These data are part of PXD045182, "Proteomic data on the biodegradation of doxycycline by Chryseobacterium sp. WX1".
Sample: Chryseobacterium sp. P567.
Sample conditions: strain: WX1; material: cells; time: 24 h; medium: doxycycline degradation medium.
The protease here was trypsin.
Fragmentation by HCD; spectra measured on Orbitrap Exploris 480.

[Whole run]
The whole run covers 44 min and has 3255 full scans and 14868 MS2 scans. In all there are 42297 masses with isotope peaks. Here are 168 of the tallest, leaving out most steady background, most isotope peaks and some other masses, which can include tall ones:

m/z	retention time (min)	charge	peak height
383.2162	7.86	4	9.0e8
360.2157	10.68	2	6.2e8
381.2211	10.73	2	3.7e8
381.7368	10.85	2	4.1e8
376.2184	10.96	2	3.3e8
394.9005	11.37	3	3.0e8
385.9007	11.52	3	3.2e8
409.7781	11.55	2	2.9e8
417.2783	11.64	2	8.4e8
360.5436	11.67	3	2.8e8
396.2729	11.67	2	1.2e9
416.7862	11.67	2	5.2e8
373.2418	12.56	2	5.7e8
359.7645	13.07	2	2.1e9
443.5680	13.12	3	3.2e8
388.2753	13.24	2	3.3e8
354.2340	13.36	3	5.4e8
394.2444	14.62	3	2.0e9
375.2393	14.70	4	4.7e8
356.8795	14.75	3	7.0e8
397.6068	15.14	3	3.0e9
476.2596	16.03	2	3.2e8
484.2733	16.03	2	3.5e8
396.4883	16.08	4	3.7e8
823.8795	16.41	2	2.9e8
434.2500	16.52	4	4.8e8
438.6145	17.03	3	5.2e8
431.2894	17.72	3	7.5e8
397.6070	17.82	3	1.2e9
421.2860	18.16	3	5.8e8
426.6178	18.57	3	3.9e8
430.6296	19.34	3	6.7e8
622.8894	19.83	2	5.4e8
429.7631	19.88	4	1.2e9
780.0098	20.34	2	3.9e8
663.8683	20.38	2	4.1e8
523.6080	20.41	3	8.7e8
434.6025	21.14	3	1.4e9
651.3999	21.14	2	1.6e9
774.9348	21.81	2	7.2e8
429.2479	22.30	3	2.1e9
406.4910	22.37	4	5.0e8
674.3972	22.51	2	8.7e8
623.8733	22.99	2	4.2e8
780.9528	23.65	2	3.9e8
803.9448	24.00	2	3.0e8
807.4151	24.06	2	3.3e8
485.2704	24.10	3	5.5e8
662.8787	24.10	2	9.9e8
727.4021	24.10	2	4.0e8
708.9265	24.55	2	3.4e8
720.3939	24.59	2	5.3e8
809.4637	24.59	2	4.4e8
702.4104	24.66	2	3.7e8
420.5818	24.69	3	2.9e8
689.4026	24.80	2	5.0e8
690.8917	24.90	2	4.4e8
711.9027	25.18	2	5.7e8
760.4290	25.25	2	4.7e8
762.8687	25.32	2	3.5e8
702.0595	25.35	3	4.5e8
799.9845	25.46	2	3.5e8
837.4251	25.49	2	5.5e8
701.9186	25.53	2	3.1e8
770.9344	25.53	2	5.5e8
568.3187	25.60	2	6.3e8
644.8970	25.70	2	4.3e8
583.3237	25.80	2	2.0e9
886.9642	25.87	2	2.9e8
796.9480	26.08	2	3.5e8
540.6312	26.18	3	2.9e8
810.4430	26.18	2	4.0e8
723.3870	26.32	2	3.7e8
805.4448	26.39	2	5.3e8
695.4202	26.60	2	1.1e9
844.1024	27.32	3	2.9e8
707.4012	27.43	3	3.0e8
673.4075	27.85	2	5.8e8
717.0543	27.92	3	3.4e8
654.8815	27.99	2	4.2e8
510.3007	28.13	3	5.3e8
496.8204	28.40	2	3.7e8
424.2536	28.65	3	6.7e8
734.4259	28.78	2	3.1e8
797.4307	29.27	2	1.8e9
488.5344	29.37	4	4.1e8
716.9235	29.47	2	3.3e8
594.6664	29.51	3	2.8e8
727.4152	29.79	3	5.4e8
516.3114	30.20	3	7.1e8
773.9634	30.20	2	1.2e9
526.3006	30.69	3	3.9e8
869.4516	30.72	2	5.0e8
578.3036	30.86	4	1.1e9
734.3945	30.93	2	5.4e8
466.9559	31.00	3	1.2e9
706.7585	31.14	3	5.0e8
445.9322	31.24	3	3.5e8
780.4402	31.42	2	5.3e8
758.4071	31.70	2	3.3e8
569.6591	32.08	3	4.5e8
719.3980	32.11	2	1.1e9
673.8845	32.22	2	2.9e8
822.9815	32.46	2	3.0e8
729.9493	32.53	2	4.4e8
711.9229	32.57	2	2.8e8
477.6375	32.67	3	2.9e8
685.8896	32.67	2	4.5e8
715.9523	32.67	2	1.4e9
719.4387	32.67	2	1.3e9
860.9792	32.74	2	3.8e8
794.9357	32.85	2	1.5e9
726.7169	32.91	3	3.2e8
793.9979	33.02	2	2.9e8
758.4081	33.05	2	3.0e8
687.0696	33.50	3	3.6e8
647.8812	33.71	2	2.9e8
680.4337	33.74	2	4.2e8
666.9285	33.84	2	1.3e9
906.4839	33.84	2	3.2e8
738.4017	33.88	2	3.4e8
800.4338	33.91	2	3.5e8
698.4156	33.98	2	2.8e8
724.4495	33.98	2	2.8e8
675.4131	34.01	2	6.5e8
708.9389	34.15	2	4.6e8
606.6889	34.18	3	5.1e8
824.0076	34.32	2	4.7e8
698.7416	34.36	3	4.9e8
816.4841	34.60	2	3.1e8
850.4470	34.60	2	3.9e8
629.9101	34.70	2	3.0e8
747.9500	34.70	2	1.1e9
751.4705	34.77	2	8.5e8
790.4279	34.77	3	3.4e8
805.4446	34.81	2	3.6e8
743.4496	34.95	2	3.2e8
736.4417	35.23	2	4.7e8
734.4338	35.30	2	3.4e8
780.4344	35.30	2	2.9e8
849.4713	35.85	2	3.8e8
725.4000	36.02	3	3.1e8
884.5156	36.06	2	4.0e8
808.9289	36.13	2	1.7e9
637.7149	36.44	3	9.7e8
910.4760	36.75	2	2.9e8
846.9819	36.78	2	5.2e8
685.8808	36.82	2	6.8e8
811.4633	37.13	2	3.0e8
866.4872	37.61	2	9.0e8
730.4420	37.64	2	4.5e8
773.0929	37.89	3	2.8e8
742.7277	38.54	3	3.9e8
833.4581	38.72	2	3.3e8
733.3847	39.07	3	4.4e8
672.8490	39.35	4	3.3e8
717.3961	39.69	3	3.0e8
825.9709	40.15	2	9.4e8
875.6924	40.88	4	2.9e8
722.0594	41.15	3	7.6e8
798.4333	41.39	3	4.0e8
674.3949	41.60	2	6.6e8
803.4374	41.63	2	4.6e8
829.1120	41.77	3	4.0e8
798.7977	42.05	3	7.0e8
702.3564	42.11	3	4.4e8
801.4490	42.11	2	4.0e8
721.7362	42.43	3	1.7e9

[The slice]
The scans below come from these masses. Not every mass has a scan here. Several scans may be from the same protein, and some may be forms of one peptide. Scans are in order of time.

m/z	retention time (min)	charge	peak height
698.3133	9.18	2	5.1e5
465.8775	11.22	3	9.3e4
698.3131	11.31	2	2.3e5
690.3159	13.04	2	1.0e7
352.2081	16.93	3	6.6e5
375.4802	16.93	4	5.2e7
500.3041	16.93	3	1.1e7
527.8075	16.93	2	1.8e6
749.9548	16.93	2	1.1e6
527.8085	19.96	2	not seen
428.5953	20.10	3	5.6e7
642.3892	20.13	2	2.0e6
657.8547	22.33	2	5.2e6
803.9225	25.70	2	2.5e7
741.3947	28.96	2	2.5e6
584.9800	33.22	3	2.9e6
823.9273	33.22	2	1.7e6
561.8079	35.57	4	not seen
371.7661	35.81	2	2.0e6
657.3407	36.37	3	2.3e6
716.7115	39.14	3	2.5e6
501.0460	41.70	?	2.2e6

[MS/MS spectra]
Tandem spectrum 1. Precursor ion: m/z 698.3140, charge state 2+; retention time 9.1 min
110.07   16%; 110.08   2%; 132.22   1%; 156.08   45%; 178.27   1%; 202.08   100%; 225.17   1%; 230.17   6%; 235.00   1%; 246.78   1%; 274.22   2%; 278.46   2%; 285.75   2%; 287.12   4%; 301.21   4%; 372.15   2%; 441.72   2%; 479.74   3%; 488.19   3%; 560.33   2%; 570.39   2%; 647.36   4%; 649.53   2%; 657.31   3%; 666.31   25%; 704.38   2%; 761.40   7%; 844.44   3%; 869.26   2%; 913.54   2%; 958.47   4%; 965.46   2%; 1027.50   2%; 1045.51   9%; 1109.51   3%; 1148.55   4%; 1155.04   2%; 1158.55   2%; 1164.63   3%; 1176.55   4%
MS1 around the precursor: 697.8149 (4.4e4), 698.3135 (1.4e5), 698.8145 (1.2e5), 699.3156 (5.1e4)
Peak annotations: y1 = 156.08; p-CH4SO 2+ = 666.31; immonium H = 110.07; b11-CH4SO = 1045.51; b7 = 761.40; tag ion = 230.17; b1 = 301.21; b12-CH4SO = 1176.55; y2 = 287.12; b5 = 647.36; b8-CH4SO = 844.44; y5 = 488.19; b11 = 1109.51; b4 = 560.33; b6 = 704.38; b9 = 965.46
Peptide call: [+229.1629]-ATGTSGGM[+15.9949]GGSMH, probability 0.99

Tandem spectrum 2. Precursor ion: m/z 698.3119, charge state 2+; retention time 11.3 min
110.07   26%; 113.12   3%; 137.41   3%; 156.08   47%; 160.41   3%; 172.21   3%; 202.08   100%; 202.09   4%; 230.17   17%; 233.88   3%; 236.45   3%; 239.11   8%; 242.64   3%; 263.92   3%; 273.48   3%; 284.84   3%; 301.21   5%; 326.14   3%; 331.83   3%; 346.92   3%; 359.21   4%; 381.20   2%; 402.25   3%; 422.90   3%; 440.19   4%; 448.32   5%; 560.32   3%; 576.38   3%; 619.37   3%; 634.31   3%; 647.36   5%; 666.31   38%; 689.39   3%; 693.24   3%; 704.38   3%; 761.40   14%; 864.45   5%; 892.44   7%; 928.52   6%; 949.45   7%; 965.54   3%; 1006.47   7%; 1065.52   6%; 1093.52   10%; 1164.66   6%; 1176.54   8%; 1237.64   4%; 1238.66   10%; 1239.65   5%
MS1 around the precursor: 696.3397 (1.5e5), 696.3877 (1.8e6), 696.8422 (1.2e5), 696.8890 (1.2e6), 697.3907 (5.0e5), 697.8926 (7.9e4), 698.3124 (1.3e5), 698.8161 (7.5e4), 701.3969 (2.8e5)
The same precursor as scan 1, but 2 min later. A modification may sit on another residue here, which would move the fragments between the two sites. The peaks in common include scan 1's b1, b4, b5, b6, b7 and y1.
Peak annotations: y1 = 156.08; p-CH4SO 2+ = 666.31; immonium H = 110.07; tag ion = 230.17; b7 = 761.40; b11 = 1093.52; b12-CH4SO = 1176.54; y2-CH4SO = 239.11; b9 = 949.45; b8 = 892.44; a11 = 1065.52; b1 = 301.21; b5 = 647.36; y5-CH4SO = 440.19; b2 = 402.25; b4 = 560.32; y3-CH4SO = 326.14; b6 = 704.38
Peptide call: [+229.1629]-ATGTSGGMGGSM[+15.9949]H, probability 0.99

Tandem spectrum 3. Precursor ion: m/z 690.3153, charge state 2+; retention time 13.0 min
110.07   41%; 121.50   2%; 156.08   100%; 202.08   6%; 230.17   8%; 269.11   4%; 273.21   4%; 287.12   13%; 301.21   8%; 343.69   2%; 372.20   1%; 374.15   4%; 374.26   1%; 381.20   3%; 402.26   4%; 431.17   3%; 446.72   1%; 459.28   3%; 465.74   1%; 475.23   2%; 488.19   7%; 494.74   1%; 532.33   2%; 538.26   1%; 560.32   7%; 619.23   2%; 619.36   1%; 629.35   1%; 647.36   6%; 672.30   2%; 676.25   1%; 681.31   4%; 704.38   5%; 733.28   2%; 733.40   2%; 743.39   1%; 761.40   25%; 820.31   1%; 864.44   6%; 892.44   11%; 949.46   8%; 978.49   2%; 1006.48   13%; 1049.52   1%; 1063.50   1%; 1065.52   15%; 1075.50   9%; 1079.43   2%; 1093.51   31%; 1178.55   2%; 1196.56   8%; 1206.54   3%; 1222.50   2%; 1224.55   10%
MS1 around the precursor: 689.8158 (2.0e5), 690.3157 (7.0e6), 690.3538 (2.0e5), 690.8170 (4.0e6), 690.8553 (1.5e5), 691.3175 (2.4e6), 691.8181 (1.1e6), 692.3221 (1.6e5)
Compared with scan 2, this peptide measures about 15.99 Da lighter. The peaks in common include that scan's b4, b5, b6, b7, b8, b9, b11 and y1.
Peak annotations: y1 = 156.08; immonium H = 110.07; b11 = 1093.51; b7 = 761.40; a11 = 1065.52; y2 = 287.12; b10 = 1006.48; b8 = 892.44; b12 = 1224.55; b11-H2O = 1075.50; tag ion = 230.17; b9 = 949.46; b1 = 301.21; a12 = 1196.56; b4 = 560.32; y5 = 488.19; b5 = 647.36; a8 = 864.44; b6 = 704.38; y2-H2O = 269.11; b2 = 402.26; p-H2O 2+ = 681.31; y3 = 374.15; a1 = 273.21; y4 = 431.17; b12-H2O = 1206.54; b3 = 459.28; a4 = 532.33; y12 = 1079.43; y8 = 733.28; y6 = 619.23; a7 = 733.40; a10 = 978.49; y9 = 820.31; b5-H2O = 629.35; a2 = 374.26; a5 = 619.36; y7 = 676.25; b7-H2O = 743.39
Peptide call: [+229.1629]-ATGTSGGMGGSMH, probability 0.99

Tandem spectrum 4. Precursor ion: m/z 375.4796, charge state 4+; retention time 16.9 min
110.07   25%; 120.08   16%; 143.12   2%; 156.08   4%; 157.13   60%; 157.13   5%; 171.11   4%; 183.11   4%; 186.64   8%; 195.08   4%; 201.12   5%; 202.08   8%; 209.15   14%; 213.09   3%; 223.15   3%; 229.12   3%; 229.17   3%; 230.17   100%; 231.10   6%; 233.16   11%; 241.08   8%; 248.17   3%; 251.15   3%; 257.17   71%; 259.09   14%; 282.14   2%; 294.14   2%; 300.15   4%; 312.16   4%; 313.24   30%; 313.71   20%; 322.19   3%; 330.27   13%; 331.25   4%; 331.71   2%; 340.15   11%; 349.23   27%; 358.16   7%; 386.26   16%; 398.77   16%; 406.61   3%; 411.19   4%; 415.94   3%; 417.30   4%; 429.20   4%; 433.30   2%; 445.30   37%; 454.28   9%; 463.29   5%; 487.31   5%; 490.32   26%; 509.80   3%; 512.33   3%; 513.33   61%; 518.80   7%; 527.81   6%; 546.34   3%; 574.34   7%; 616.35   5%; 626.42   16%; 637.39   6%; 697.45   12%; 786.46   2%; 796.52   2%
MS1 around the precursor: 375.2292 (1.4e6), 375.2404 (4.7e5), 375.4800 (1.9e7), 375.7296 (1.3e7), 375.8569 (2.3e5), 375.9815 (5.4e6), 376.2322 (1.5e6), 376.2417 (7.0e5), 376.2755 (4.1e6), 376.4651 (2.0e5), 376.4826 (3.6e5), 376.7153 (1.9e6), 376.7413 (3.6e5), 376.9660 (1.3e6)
Peak annotations: tag ion = 230.17; y2 2+ = 257.17; y2 = 513.33; b2 = 445.30; y4 2+ = 349.23; immonium H = 110.07; y3 2+ = 313.71; y5 2+ = 398.77; y3 = 626.42; int. EE = 259.09; y4 = 697.45; int. EEV-H2O = 340.15; y6-H2O 2+ = 454.28; int. EE-H2O = 241.08; b3 = 574.34; int. EEV = 358.16; y7-H2O 2+ = 518.80; y7 2+ = 527.81; int. EE-CO = 231.10; int. EV-CO = 201.12; y6 2+ = 463.29; int. K[+229.1629]EE = 616.35; int. K[+229.1629]E = 487.31; int. VA = 171.11; a2 = 417.30; int. EVA = 300.15; int. EEVA = 429.20; int. LH = 251.15; int. EV = 229.12; int. ALH = 322.19; b2 2+ = 223.15; a3 = 546.34; int. EVA-H2O = 282.14; int. VA-CO = 143.12; y5 = 796.52
Peptide call: SK[+229.1629]EEVALHK[+229.1629], probability 0.99

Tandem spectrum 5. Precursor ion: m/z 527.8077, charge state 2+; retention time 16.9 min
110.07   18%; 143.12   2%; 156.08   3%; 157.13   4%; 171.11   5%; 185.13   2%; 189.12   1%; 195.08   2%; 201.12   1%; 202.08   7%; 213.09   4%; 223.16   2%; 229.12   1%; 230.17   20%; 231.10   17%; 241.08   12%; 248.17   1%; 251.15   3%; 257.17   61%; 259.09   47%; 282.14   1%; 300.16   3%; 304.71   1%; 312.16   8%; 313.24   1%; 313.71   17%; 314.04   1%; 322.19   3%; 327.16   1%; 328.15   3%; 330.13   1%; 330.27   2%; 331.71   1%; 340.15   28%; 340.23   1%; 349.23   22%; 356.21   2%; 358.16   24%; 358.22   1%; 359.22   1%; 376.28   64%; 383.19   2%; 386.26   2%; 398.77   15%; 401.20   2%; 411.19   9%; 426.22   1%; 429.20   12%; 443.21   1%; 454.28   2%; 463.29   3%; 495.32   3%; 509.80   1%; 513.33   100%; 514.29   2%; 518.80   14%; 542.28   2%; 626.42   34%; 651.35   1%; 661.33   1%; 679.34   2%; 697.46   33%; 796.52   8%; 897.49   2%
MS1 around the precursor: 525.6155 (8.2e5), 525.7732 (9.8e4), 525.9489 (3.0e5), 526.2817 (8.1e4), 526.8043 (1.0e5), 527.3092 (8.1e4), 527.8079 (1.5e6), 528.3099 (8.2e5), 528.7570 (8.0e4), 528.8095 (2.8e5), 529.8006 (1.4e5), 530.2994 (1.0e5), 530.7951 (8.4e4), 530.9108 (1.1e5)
Relative to scan 4, the neutral mass is about 444.29 Da lighter. The peaks in common include that scan's y2, y3, y4, y4 2+, y5, y5 2+ and y6 2+.
Peak annotations: y2 = 513.33; y1 = 376.28; b2 = 259.09; y3 = 626.42; y4 = 697.46; b3-H2O = 340.15; b3 = 358.16; y4 2+ = 349.23; tag ion = 230.17; immonium H = 110.07; a2 = 231.10; y5 2+ = 398.77; p-H2O 2+ = 518.80; b2-H2O = 241.08; b4 = 429.20; b4-H2O = 411.19; y5 = 796.52; int. VA = 171.11; int. AL-CO = 157.13; y2-H2O = 495.32; int. EVA = 300.16; int. LH = 251.15; y6 2+ = 463.29; int. ALH = 322.19; y6-H2O 2+ = 454.28; b6 = 679.34; int. LH-CO = 223.16; int. AL = 185.13; a4 = 401.20; int. VA-CO = 143.12; b5 = 542.28; a5 = 514.29; b6-H2O = 661.33; int. EVA-H2O = 282.14; a6 = 651.35; int. EV = 229.12; int. EV-CO = 201.12
Peptide call: EEVALHK[+229.1629], probability 0.99

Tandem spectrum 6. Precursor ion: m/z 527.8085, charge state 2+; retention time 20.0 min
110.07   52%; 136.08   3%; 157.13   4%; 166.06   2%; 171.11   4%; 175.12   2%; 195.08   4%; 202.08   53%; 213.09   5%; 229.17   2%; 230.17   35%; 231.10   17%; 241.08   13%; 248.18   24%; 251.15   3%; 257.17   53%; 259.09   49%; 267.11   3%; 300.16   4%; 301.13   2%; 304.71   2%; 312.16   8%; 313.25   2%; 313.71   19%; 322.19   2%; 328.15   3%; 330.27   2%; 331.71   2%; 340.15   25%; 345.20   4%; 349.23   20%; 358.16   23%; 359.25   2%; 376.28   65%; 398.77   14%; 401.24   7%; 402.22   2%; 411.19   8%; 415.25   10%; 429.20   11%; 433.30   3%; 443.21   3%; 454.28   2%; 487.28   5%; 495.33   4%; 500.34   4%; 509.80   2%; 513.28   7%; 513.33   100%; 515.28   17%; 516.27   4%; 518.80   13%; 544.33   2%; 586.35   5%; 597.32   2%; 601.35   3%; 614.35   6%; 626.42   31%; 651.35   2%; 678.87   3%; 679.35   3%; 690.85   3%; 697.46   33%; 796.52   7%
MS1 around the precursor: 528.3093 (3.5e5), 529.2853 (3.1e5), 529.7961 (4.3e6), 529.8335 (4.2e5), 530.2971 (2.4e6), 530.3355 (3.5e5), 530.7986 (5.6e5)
Same precursor as scan 5, but 3 min later. The peaks in common include scan 5's b6, y1, y2, y3, y4, y4 2+, y5 and y5 2+.
Peak annotations: y2 = 513.33; y1 = 376.28; immonium H = 110.07; b2 = 259.09; tag ion = 230.17; y4 = 697.46; y3 = 626.42; b3-H2O = 340.15; b3 = 358.16; y4 2+ = 349.23; a2 = 231.10; y5 2+ = 398.77; b2-H2O = 241.08; p-H2O 2+ = 518.80; b4 = 429.20; b4-H2O = 411.19; y5 = 796.52; int. EVA = 300.16; int. VA = 171.11; y2-H2O = 495.33; b6 = 679.35; int. LH = 251.15; y6-H2O 2+ = 454.28; int. ALH = 322.19; y1-NH3 = 359.25; a6 = 651.35
Peptide call: EEVALHK[+229.1629], probability 0.98

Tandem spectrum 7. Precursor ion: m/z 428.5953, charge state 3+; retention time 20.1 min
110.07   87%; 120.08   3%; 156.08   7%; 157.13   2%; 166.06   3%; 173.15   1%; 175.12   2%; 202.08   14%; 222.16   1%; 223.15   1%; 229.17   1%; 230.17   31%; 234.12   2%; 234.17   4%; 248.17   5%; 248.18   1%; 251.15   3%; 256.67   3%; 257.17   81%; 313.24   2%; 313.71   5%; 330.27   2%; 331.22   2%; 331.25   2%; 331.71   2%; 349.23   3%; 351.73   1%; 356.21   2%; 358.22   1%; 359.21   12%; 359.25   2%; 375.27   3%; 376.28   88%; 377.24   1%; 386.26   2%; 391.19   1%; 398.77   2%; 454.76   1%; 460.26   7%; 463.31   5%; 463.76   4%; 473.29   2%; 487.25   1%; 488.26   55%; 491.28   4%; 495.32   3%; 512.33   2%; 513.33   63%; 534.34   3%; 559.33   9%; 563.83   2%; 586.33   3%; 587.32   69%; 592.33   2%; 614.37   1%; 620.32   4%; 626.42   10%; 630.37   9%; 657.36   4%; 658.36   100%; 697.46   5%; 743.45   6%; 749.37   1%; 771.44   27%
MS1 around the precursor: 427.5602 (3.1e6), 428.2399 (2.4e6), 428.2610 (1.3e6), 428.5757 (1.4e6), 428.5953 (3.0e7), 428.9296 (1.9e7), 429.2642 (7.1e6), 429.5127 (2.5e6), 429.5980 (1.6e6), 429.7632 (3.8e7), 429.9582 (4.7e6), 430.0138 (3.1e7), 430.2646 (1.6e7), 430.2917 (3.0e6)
Compared with scan 6, the neutral mass is about 229.16 Da heavier. Shared peaks include that scan's y1, y2, y3, y4, y4 2+ and y5 2+. Moved by the same mass: scan 6's b2 to 488.26, b3 to 587.32, b4 to 658.36.
Peak annotations: b4 = 658.36; y1 = 376.28; immonium H = 110.07; y2 2+ = 257.17; b3 = 587.32; y2 = 513.33; b2 = 488.26; tag ion = 230.17; b5 = 771.44; b1 = 359.21; y3 = 626.42; a4 = 630.37; a3 = 559.33; a2 = 460.26; a5 = 743.45; y4 = 697.46; y3 2+ = 313.71; y2-H2O = 495.32; int. LH = 251.15; y4 2+ = 349.23; y5 2+ = 398.77; a1 = 331.22; y1-NH3 = 359.25; int. LH-CO = 223.15; b6 2+ = 454.76
Peptide call: [+229.1629]-EEVALHK[+229.1629], probability 0.99

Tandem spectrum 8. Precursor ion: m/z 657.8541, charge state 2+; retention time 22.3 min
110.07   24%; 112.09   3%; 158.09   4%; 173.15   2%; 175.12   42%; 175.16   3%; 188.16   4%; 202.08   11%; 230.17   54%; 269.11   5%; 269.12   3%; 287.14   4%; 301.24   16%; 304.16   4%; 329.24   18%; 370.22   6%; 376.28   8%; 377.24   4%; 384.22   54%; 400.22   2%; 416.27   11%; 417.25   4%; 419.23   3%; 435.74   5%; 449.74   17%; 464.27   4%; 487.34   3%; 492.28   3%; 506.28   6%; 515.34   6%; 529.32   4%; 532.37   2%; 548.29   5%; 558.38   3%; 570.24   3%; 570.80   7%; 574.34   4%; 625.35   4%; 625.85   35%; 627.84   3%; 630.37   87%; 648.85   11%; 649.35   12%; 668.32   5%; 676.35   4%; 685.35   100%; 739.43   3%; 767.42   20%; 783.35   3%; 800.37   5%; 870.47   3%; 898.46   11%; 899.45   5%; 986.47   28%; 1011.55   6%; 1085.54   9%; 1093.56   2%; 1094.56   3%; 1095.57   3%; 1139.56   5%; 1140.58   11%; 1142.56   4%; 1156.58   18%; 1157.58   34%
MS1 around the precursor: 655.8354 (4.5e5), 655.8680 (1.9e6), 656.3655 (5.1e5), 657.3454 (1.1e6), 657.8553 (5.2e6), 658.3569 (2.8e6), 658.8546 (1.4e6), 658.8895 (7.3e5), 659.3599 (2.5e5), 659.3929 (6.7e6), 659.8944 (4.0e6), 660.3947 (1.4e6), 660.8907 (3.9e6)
Peak annotations: y5 = 685.35; b4 = 630.37; tag ion = 230.17; b5 2+ = 384.22; y1 = 175.12; y8 = 986.47; immonium H = 110.07; b5 = 767.42; b1 = 329.24; b6 2+ = 449.74; a1 = 301.24; p-NH3 2+ = 649.35; b6 = 898.46; p-H2O 2+ = 648.85; b2 = 416.27; b8 2+ = 570.80; b7 2+ = 506.28; b7 = 1011.55; b3 = 515.34; y6 = 800.37; int. HM = 269.11; y5-NH3 = 668.32; y7 = 899.45; y4 = 548.29; y2 = 304.16; y2-NH3 = 287.14; y1-NH3 = 158.09; y3 = 417.25; immonium R-NH3 = 112.09; a6 = 870.47; a3 = 487.34; a5 = 739.43; y6-NH3 = 783.35; y3-NH3 = 400.22
Peptide call: [+229.1629]-VSVDHMIER, probability 0.99

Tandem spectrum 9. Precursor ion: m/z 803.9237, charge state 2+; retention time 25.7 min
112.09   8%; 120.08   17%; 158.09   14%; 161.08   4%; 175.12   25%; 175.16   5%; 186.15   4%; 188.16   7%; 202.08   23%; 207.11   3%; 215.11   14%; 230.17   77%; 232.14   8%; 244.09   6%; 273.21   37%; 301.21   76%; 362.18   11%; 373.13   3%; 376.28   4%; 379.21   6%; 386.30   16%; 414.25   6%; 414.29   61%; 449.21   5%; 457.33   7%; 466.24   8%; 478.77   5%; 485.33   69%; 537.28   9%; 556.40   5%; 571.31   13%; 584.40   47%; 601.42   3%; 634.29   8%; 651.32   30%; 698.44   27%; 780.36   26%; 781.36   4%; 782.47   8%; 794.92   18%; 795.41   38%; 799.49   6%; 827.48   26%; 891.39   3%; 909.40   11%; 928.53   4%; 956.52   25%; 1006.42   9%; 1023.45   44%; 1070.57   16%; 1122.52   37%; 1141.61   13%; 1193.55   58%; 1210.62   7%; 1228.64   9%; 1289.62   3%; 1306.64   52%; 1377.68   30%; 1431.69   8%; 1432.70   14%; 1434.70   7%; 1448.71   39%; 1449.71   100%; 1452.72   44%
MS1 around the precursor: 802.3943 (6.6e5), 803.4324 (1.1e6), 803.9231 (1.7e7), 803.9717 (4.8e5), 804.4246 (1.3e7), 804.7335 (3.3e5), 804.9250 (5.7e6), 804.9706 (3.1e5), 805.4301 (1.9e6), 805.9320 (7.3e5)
Peak annotations: tag ion = 230.17; b1 = 301.21; b3 = 485.33; b2 = 414.29; y11 = 1193.55; y12 = 1306.64; b4 = 584.40; y9 = 1023.45; p-NH3 2+ = 795.41; y10 = 1122.52; a1 = 273.21; y6 = 651.32; b5 = 698.44; y7 = 780.36; b6 = 827.48; y1 = 175.12; b7 = 956.52; p-H2O 2+ = 794.92; immonium F = 120.08; a2 = 386.30; b8 = 1070.57; y1-NH3 = 158.09; y2-NH3 = 215.11; b9 = 1141.61; y3-NH3 = 362.18; y8 = 909.40; y5 = 537.28; b10 = 1228.64; y9-NH3 = 1006.42; y6-NH3 = 634.29; y4 = 466.24; y2 = 232.14; immonium R-NH3 = 112.09; a3 = 457.33; b10-H2O = 1210.62; y3 = 379.21; int. NE = 244.09; a6 = 799.49; y4-NH3 = 449.21; a4 = 556.40; a7 = 928.53; y8-H2O = 891.39; y12-NH3 = 1289.62; int. NEE = 373.13
Peptide call: [+229.1629]-ALAVNEENASFGR, probability 0.99

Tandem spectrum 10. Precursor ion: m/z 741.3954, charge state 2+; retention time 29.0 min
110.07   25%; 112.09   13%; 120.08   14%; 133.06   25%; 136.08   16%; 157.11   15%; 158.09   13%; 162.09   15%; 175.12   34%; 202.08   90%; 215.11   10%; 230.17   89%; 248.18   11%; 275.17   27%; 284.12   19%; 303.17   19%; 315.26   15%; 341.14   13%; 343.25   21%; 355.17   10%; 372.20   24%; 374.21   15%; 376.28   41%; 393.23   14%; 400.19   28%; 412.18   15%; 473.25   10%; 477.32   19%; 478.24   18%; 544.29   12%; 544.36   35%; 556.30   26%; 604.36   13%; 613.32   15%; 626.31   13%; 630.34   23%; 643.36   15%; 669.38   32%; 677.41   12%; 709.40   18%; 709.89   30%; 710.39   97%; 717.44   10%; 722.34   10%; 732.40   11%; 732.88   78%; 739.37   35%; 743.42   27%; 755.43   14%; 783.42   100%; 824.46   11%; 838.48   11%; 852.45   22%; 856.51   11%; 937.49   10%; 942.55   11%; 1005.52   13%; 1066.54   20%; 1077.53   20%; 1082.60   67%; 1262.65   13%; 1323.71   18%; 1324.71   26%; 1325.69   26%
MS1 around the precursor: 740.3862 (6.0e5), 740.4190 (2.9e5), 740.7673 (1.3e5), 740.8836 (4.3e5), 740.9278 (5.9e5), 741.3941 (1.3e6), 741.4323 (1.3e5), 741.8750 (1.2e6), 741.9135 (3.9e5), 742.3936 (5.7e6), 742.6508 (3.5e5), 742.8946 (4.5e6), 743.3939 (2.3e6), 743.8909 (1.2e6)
Peak annotations: p-NH3 2+ = 732.88; y10 = 1082.60; b6 = 739.37; y1 = 175.12; b3 = 400.19; y7 = 743.42; y12 = 1325.69; a3 = 372.20; y6 = 630.34; b7 = 852.45; y6-NH3 = 613.32; y1-H2O = 157.11; immonium R-NH3 = 112.09; int. NEP = 341.14; y1-NH3 = 158.09; a7 = 824.46; y2-NH3 = 215.11; b6-NH3 = 722.34
Peptide call: RNEPIEIPIGMGR, probability 0.65; else something unlisted, probability 0.35

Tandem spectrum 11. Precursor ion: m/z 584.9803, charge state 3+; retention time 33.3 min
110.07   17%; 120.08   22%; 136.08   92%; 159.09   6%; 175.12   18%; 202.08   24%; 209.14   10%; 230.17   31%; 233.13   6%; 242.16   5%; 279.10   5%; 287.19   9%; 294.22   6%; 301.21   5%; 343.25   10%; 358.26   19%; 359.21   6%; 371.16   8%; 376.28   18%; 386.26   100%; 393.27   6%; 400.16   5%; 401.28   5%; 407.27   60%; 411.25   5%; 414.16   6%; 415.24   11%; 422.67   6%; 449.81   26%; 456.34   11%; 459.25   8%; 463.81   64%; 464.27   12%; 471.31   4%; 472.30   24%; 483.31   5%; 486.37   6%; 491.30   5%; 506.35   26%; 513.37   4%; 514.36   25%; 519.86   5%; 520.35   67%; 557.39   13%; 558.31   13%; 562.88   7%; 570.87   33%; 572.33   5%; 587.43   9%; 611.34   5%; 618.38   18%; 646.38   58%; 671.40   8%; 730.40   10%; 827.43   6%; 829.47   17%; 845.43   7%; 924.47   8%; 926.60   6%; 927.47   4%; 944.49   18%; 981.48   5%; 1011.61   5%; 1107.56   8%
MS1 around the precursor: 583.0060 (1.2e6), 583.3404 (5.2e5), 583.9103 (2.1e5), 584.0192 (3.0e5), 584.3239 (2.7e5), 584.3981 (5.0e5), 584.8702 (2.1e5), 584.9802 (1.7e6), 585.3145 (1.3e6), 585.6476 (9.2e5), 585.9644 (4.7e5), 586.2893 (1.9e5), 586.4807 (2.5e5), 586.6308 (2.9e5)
Peak annotations: b2 = 386.26; immonium Y = 136.08; b4 = 646.38; tag ion = 230.17; immonium F = 120.08; a2 = 358.26; y8 = 944.49; a4 = 618.38; y7 = 829.47; immonium H = 110.07; y4 = 558.31; y7 2+ = 415.24; b1 = 287.19; y9 = 1107.56; y5 = 671.40; b6 = 924.47; b7 = 981.48; y3 = 411.25; b3 = 483.31; y8-NH3 = 927.47
Peptide call: [+229.1629]-GVPYYDGTIFHRV, probability 0.99

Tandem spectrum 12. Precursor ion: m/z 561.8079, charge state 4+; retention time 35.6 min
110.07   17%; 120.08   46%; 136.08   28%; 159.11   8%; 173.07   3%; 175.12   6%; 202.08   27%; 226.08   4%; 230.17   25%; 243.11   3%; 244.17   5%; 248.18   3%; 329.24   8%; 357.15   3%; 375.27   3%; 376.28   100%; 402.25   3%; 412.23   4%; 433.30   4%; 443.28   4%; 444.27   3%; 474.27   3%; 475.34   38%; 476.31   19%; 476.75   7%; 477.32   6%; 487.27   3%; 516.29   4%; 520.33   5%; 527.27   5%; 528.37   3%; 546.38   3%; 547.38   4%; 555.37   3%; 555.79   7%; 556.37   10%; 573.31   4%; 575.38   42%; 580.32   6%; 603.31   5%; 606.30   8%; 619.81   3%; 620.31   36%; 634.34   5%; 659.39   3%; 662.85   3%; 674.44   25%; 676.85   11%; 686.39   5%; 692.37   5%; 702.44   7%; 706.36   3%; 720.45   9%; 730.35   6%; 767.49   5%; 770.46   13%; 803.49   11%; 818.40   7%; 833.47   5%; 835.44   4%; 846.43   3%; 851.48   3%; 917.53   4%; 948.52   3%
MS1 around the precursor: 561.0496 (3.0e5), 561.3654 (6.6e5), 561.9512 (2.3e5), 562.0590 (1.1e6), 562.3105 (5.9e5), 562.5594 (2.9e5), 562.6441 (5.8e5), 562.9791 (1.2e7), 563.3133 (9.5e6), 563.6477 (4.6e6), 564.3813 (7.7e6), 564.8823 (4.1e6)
Peak annotations: y1 = 376.28; immonium F = 120.08; b3 = 575.38; y2 = 475.34; immonium Y = 136.08; b4 = 674.44; tag ion = 230.17; b2 = 476.31; b5 = 803.49; y5 = 720.45; b1 = 329.24; y5-H2O = 702.44; y6-H2O = 833.47; a3 = 547.38; b6 = 917.53; y6 = 851.48; int. NQ = 243.11; int. NNQ = 357.15
Peptide call: [+229.1629]-VFVVENNQYAMGTSVK[+229.1629], probability 0.99

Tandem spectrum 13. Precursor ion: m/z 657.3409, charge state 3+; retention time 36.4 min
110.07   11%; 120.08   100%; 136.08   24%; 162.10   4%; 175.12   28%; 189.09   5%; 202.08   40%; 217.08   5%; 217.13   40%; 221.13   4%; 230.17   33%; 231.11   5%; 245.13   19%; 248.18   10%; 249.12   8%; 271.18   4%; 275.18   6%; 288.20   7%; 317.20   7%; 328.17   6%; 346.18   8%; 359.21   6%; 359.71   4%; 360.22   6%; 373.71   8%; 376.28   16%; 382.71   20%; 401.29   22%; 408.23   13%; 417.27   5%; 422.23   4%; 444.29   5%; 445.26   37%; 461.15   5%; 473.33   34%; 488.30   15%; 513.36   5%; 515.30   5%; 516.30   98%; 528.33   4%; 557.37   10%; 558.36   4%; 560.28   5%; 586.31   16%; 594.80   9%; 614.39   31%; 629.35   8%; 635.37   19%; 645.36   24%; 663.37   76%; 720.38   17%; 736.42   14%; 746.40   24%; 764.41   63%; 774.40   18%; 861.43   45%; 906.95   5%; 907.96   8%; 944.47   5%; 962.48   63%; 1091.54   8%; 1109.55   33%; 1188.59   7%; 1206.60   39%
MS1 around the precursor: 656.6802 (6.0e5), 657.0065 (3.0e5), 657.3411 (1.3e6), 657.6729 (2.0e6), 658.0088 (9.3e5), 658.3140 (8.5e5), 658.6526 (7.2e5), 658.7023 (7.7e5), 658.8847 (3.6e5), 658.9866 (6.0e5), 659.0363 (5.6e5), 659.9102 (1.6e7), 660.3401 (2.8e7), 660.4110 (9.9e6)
Peak annotations: immonium F = 120.08; b3 = 516.30; b4 = 663.37; b5 = 764.41; y8 = 962.48; y7 = 861.43; int. PF-CO = 217.13; y10 = 1206.60; b2 = 445.26; tag ion = 230.17; y9 = 1109.55; y1 = 175.12; y5 = 645.36; b5-H2O = 746.40; y3 = 401.29; a4 = 635.37; int. PF = 245.13; y6 = 774.40; a3 = 488.30; a5 = 736.42; y10-H2O 2+ = 594.80; int. FTP = 346.18; int. FT = 249.12; y9-H2O = 1091.54; y10-H2O = 1188.59; b1 = 317.20; y2 = 288.20; int. FTP-H2O = 328.17; y8-H2O = 944.47; int. TS = 189.09; int. FT-H2O = 231.11; int. SEED = 461.15; int. SE = 217.08; a2 = 417.27; int. FT-CO = 221.13; y2-NH3 = 271.18
Peptide call: [+229.1629]-SQAFTPFTSEEDIIR, probability 0.99

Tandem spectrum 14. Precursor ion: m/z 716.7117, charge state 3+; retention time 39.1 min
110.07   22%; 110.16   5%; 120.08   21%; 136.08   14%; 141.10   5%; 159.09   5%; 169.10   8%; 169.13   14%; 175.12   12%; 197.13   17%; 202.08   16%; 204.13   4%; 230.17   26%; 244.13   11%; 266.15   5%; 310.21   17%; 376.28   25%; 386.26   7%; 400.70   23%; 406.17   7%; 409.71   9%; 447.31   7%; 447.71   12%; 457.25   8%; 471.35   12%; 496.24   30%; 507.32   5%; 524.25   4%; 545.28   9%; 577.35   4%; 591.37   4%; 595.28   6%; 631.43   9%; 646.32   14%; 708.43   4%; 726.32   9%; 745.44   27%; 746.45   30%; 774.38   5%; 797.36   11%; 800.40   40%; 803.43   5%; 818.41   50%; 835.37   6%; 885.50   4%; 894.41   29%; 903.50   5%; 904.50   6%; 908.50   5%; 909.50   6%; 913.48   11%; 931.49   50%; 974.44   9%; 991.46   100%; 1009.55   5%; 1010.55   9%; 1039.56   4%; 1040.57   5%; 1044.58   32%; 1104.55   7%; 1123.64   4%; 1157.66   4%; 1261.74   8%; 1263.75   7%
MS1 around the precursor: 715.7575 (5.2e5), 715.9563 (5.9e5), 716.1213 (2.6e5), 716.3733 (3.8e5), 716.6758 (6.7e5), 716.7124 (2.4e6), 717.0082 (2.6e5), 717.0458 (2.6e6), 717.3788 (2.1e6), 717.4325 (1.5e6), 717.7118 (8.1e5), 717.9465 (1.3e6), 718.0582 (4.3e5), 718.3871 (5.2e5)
Peak annotations: y9 = 991.46; b6 = 818.41; b7 = 931.49; b6-H2O = 800.40; b8 = 1044.58; y9 2+ = 496.24; y8 = 894.41; tag ion = 230.17; immonium Y = 136.08; b4 = 646.32; y1 = 175.12; y8 2+ = 447.71; y7 = 797.36; b7-H2O = 913.48; y6 = 726.32; y9-NH3 = 974.44; b3 = 545.28; int. PA = 169.10; y10 = 1104.55; y5 = 595.28; a7 iso1 = 904.50; int. PA-CO = 141.10; a7 = 903.50; int. PPA = 266.15; y4 = 524.25; b9 = 1157.66
Peptide call: [+229.1629]-EGETATLLIPPAMAYGER, probability 0.99

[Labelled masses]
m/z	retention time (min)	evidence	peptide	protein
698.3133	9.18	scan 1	[+229.1629]-ATGTSGGM[+15.9949]GGSMH	pdhA
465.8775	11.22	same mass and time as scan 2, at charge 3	[+229.1629]-ATGTSGGMGGSM[+15.9949]H	pdhA
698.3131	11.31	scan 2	[+229.1629]-ATGTSGGMGGSM[+15.9949]H	pdhA
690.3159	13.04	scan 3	[+229.1629]-ATGTSGGMGGSMH	pdhA
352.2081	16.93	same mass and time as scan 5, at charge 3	EEVALHK[+229.1629]	pdhA
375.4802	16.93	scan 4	SK[+229.1629]EEVALHK[+229.1629]	pdhA
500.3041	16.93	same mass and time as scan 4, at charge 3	SK[+229.1629]EEVALHK[+229.1629]	pdhA
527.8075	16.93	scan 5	EEVALHK[+229.1629]	pdhA
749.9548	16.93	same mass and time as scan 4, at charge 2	SK[+229.1629]EEVALHK[+229.1629]	pdhA
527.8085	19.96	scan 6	EEVALHK[+229.1629]	pdhA
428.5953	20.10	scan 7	[+229.1629]-EEVALHK[+229.1629]	pdhA
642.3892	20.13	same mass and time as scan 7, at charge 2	[+229.1629]-EEVALHK[+229.1629]	pdhA
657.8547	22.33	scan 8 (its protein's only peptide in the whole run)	[+229.1629]-VSVDHMIER	DoxX family protein (A0A411DTH4) (rests on one peptide)
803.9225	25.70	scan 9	[+229.1629]-ALAVNEENASFGR	L-serine dehydratase (A0A411DQN2)
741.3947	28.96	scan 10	RNEPIEIPIGMGR (uncertain)	peptidylprolyl isomerase (A0A411DUA7), if the peptide is right
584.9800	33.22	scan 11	[+229.1629]-GVPYYDGTIFHRV	peptidylprolyl isomerase (A0A411DUA7)
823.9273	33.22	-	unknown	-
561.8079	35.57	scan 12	[+229.1629]-VFVVENNQYAMGTSVK[+229.1629]	pdhA
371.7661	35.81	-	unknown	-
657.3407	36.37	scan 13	[+229.1629]-SQAFTPFTSEEDIIR	L-serine dehydratase (A0A411DQN2)
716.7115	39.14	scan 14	[+229.1629]-EGETATLLIPPAMAYGER	peptidylprolyl isomerase (A0A411DUA7)
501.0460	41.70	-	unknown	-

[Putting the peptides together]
- Scans 1, 2, 3, 4, 5, 6, 7 and 12: 4 peptides of Pyruvate dehydrogenase E1 component subunit alpha (pdhA, A0A411DTJ5, Chryseobacterium indologenes). These scans cover residues 91-103, 170-185 and 255-263 of its 333 residues.
- Scans 9 and 13: 2 peptides of L-serine dehydratase (EU348_16180, A0A411DQN2, Chryseobacterium indologenes). These scans cover residues 283-295 and 315-329 of its 472 residues.
- Scans 11 and 14: 2 peptides of peptidylprolyl isomerase (EU348_21225, A0A411DUA7, Chryseobacterium indologenes). These scans cover residues 67-79 and 315-332 of its 354 residues. Scan 10 may belong here too.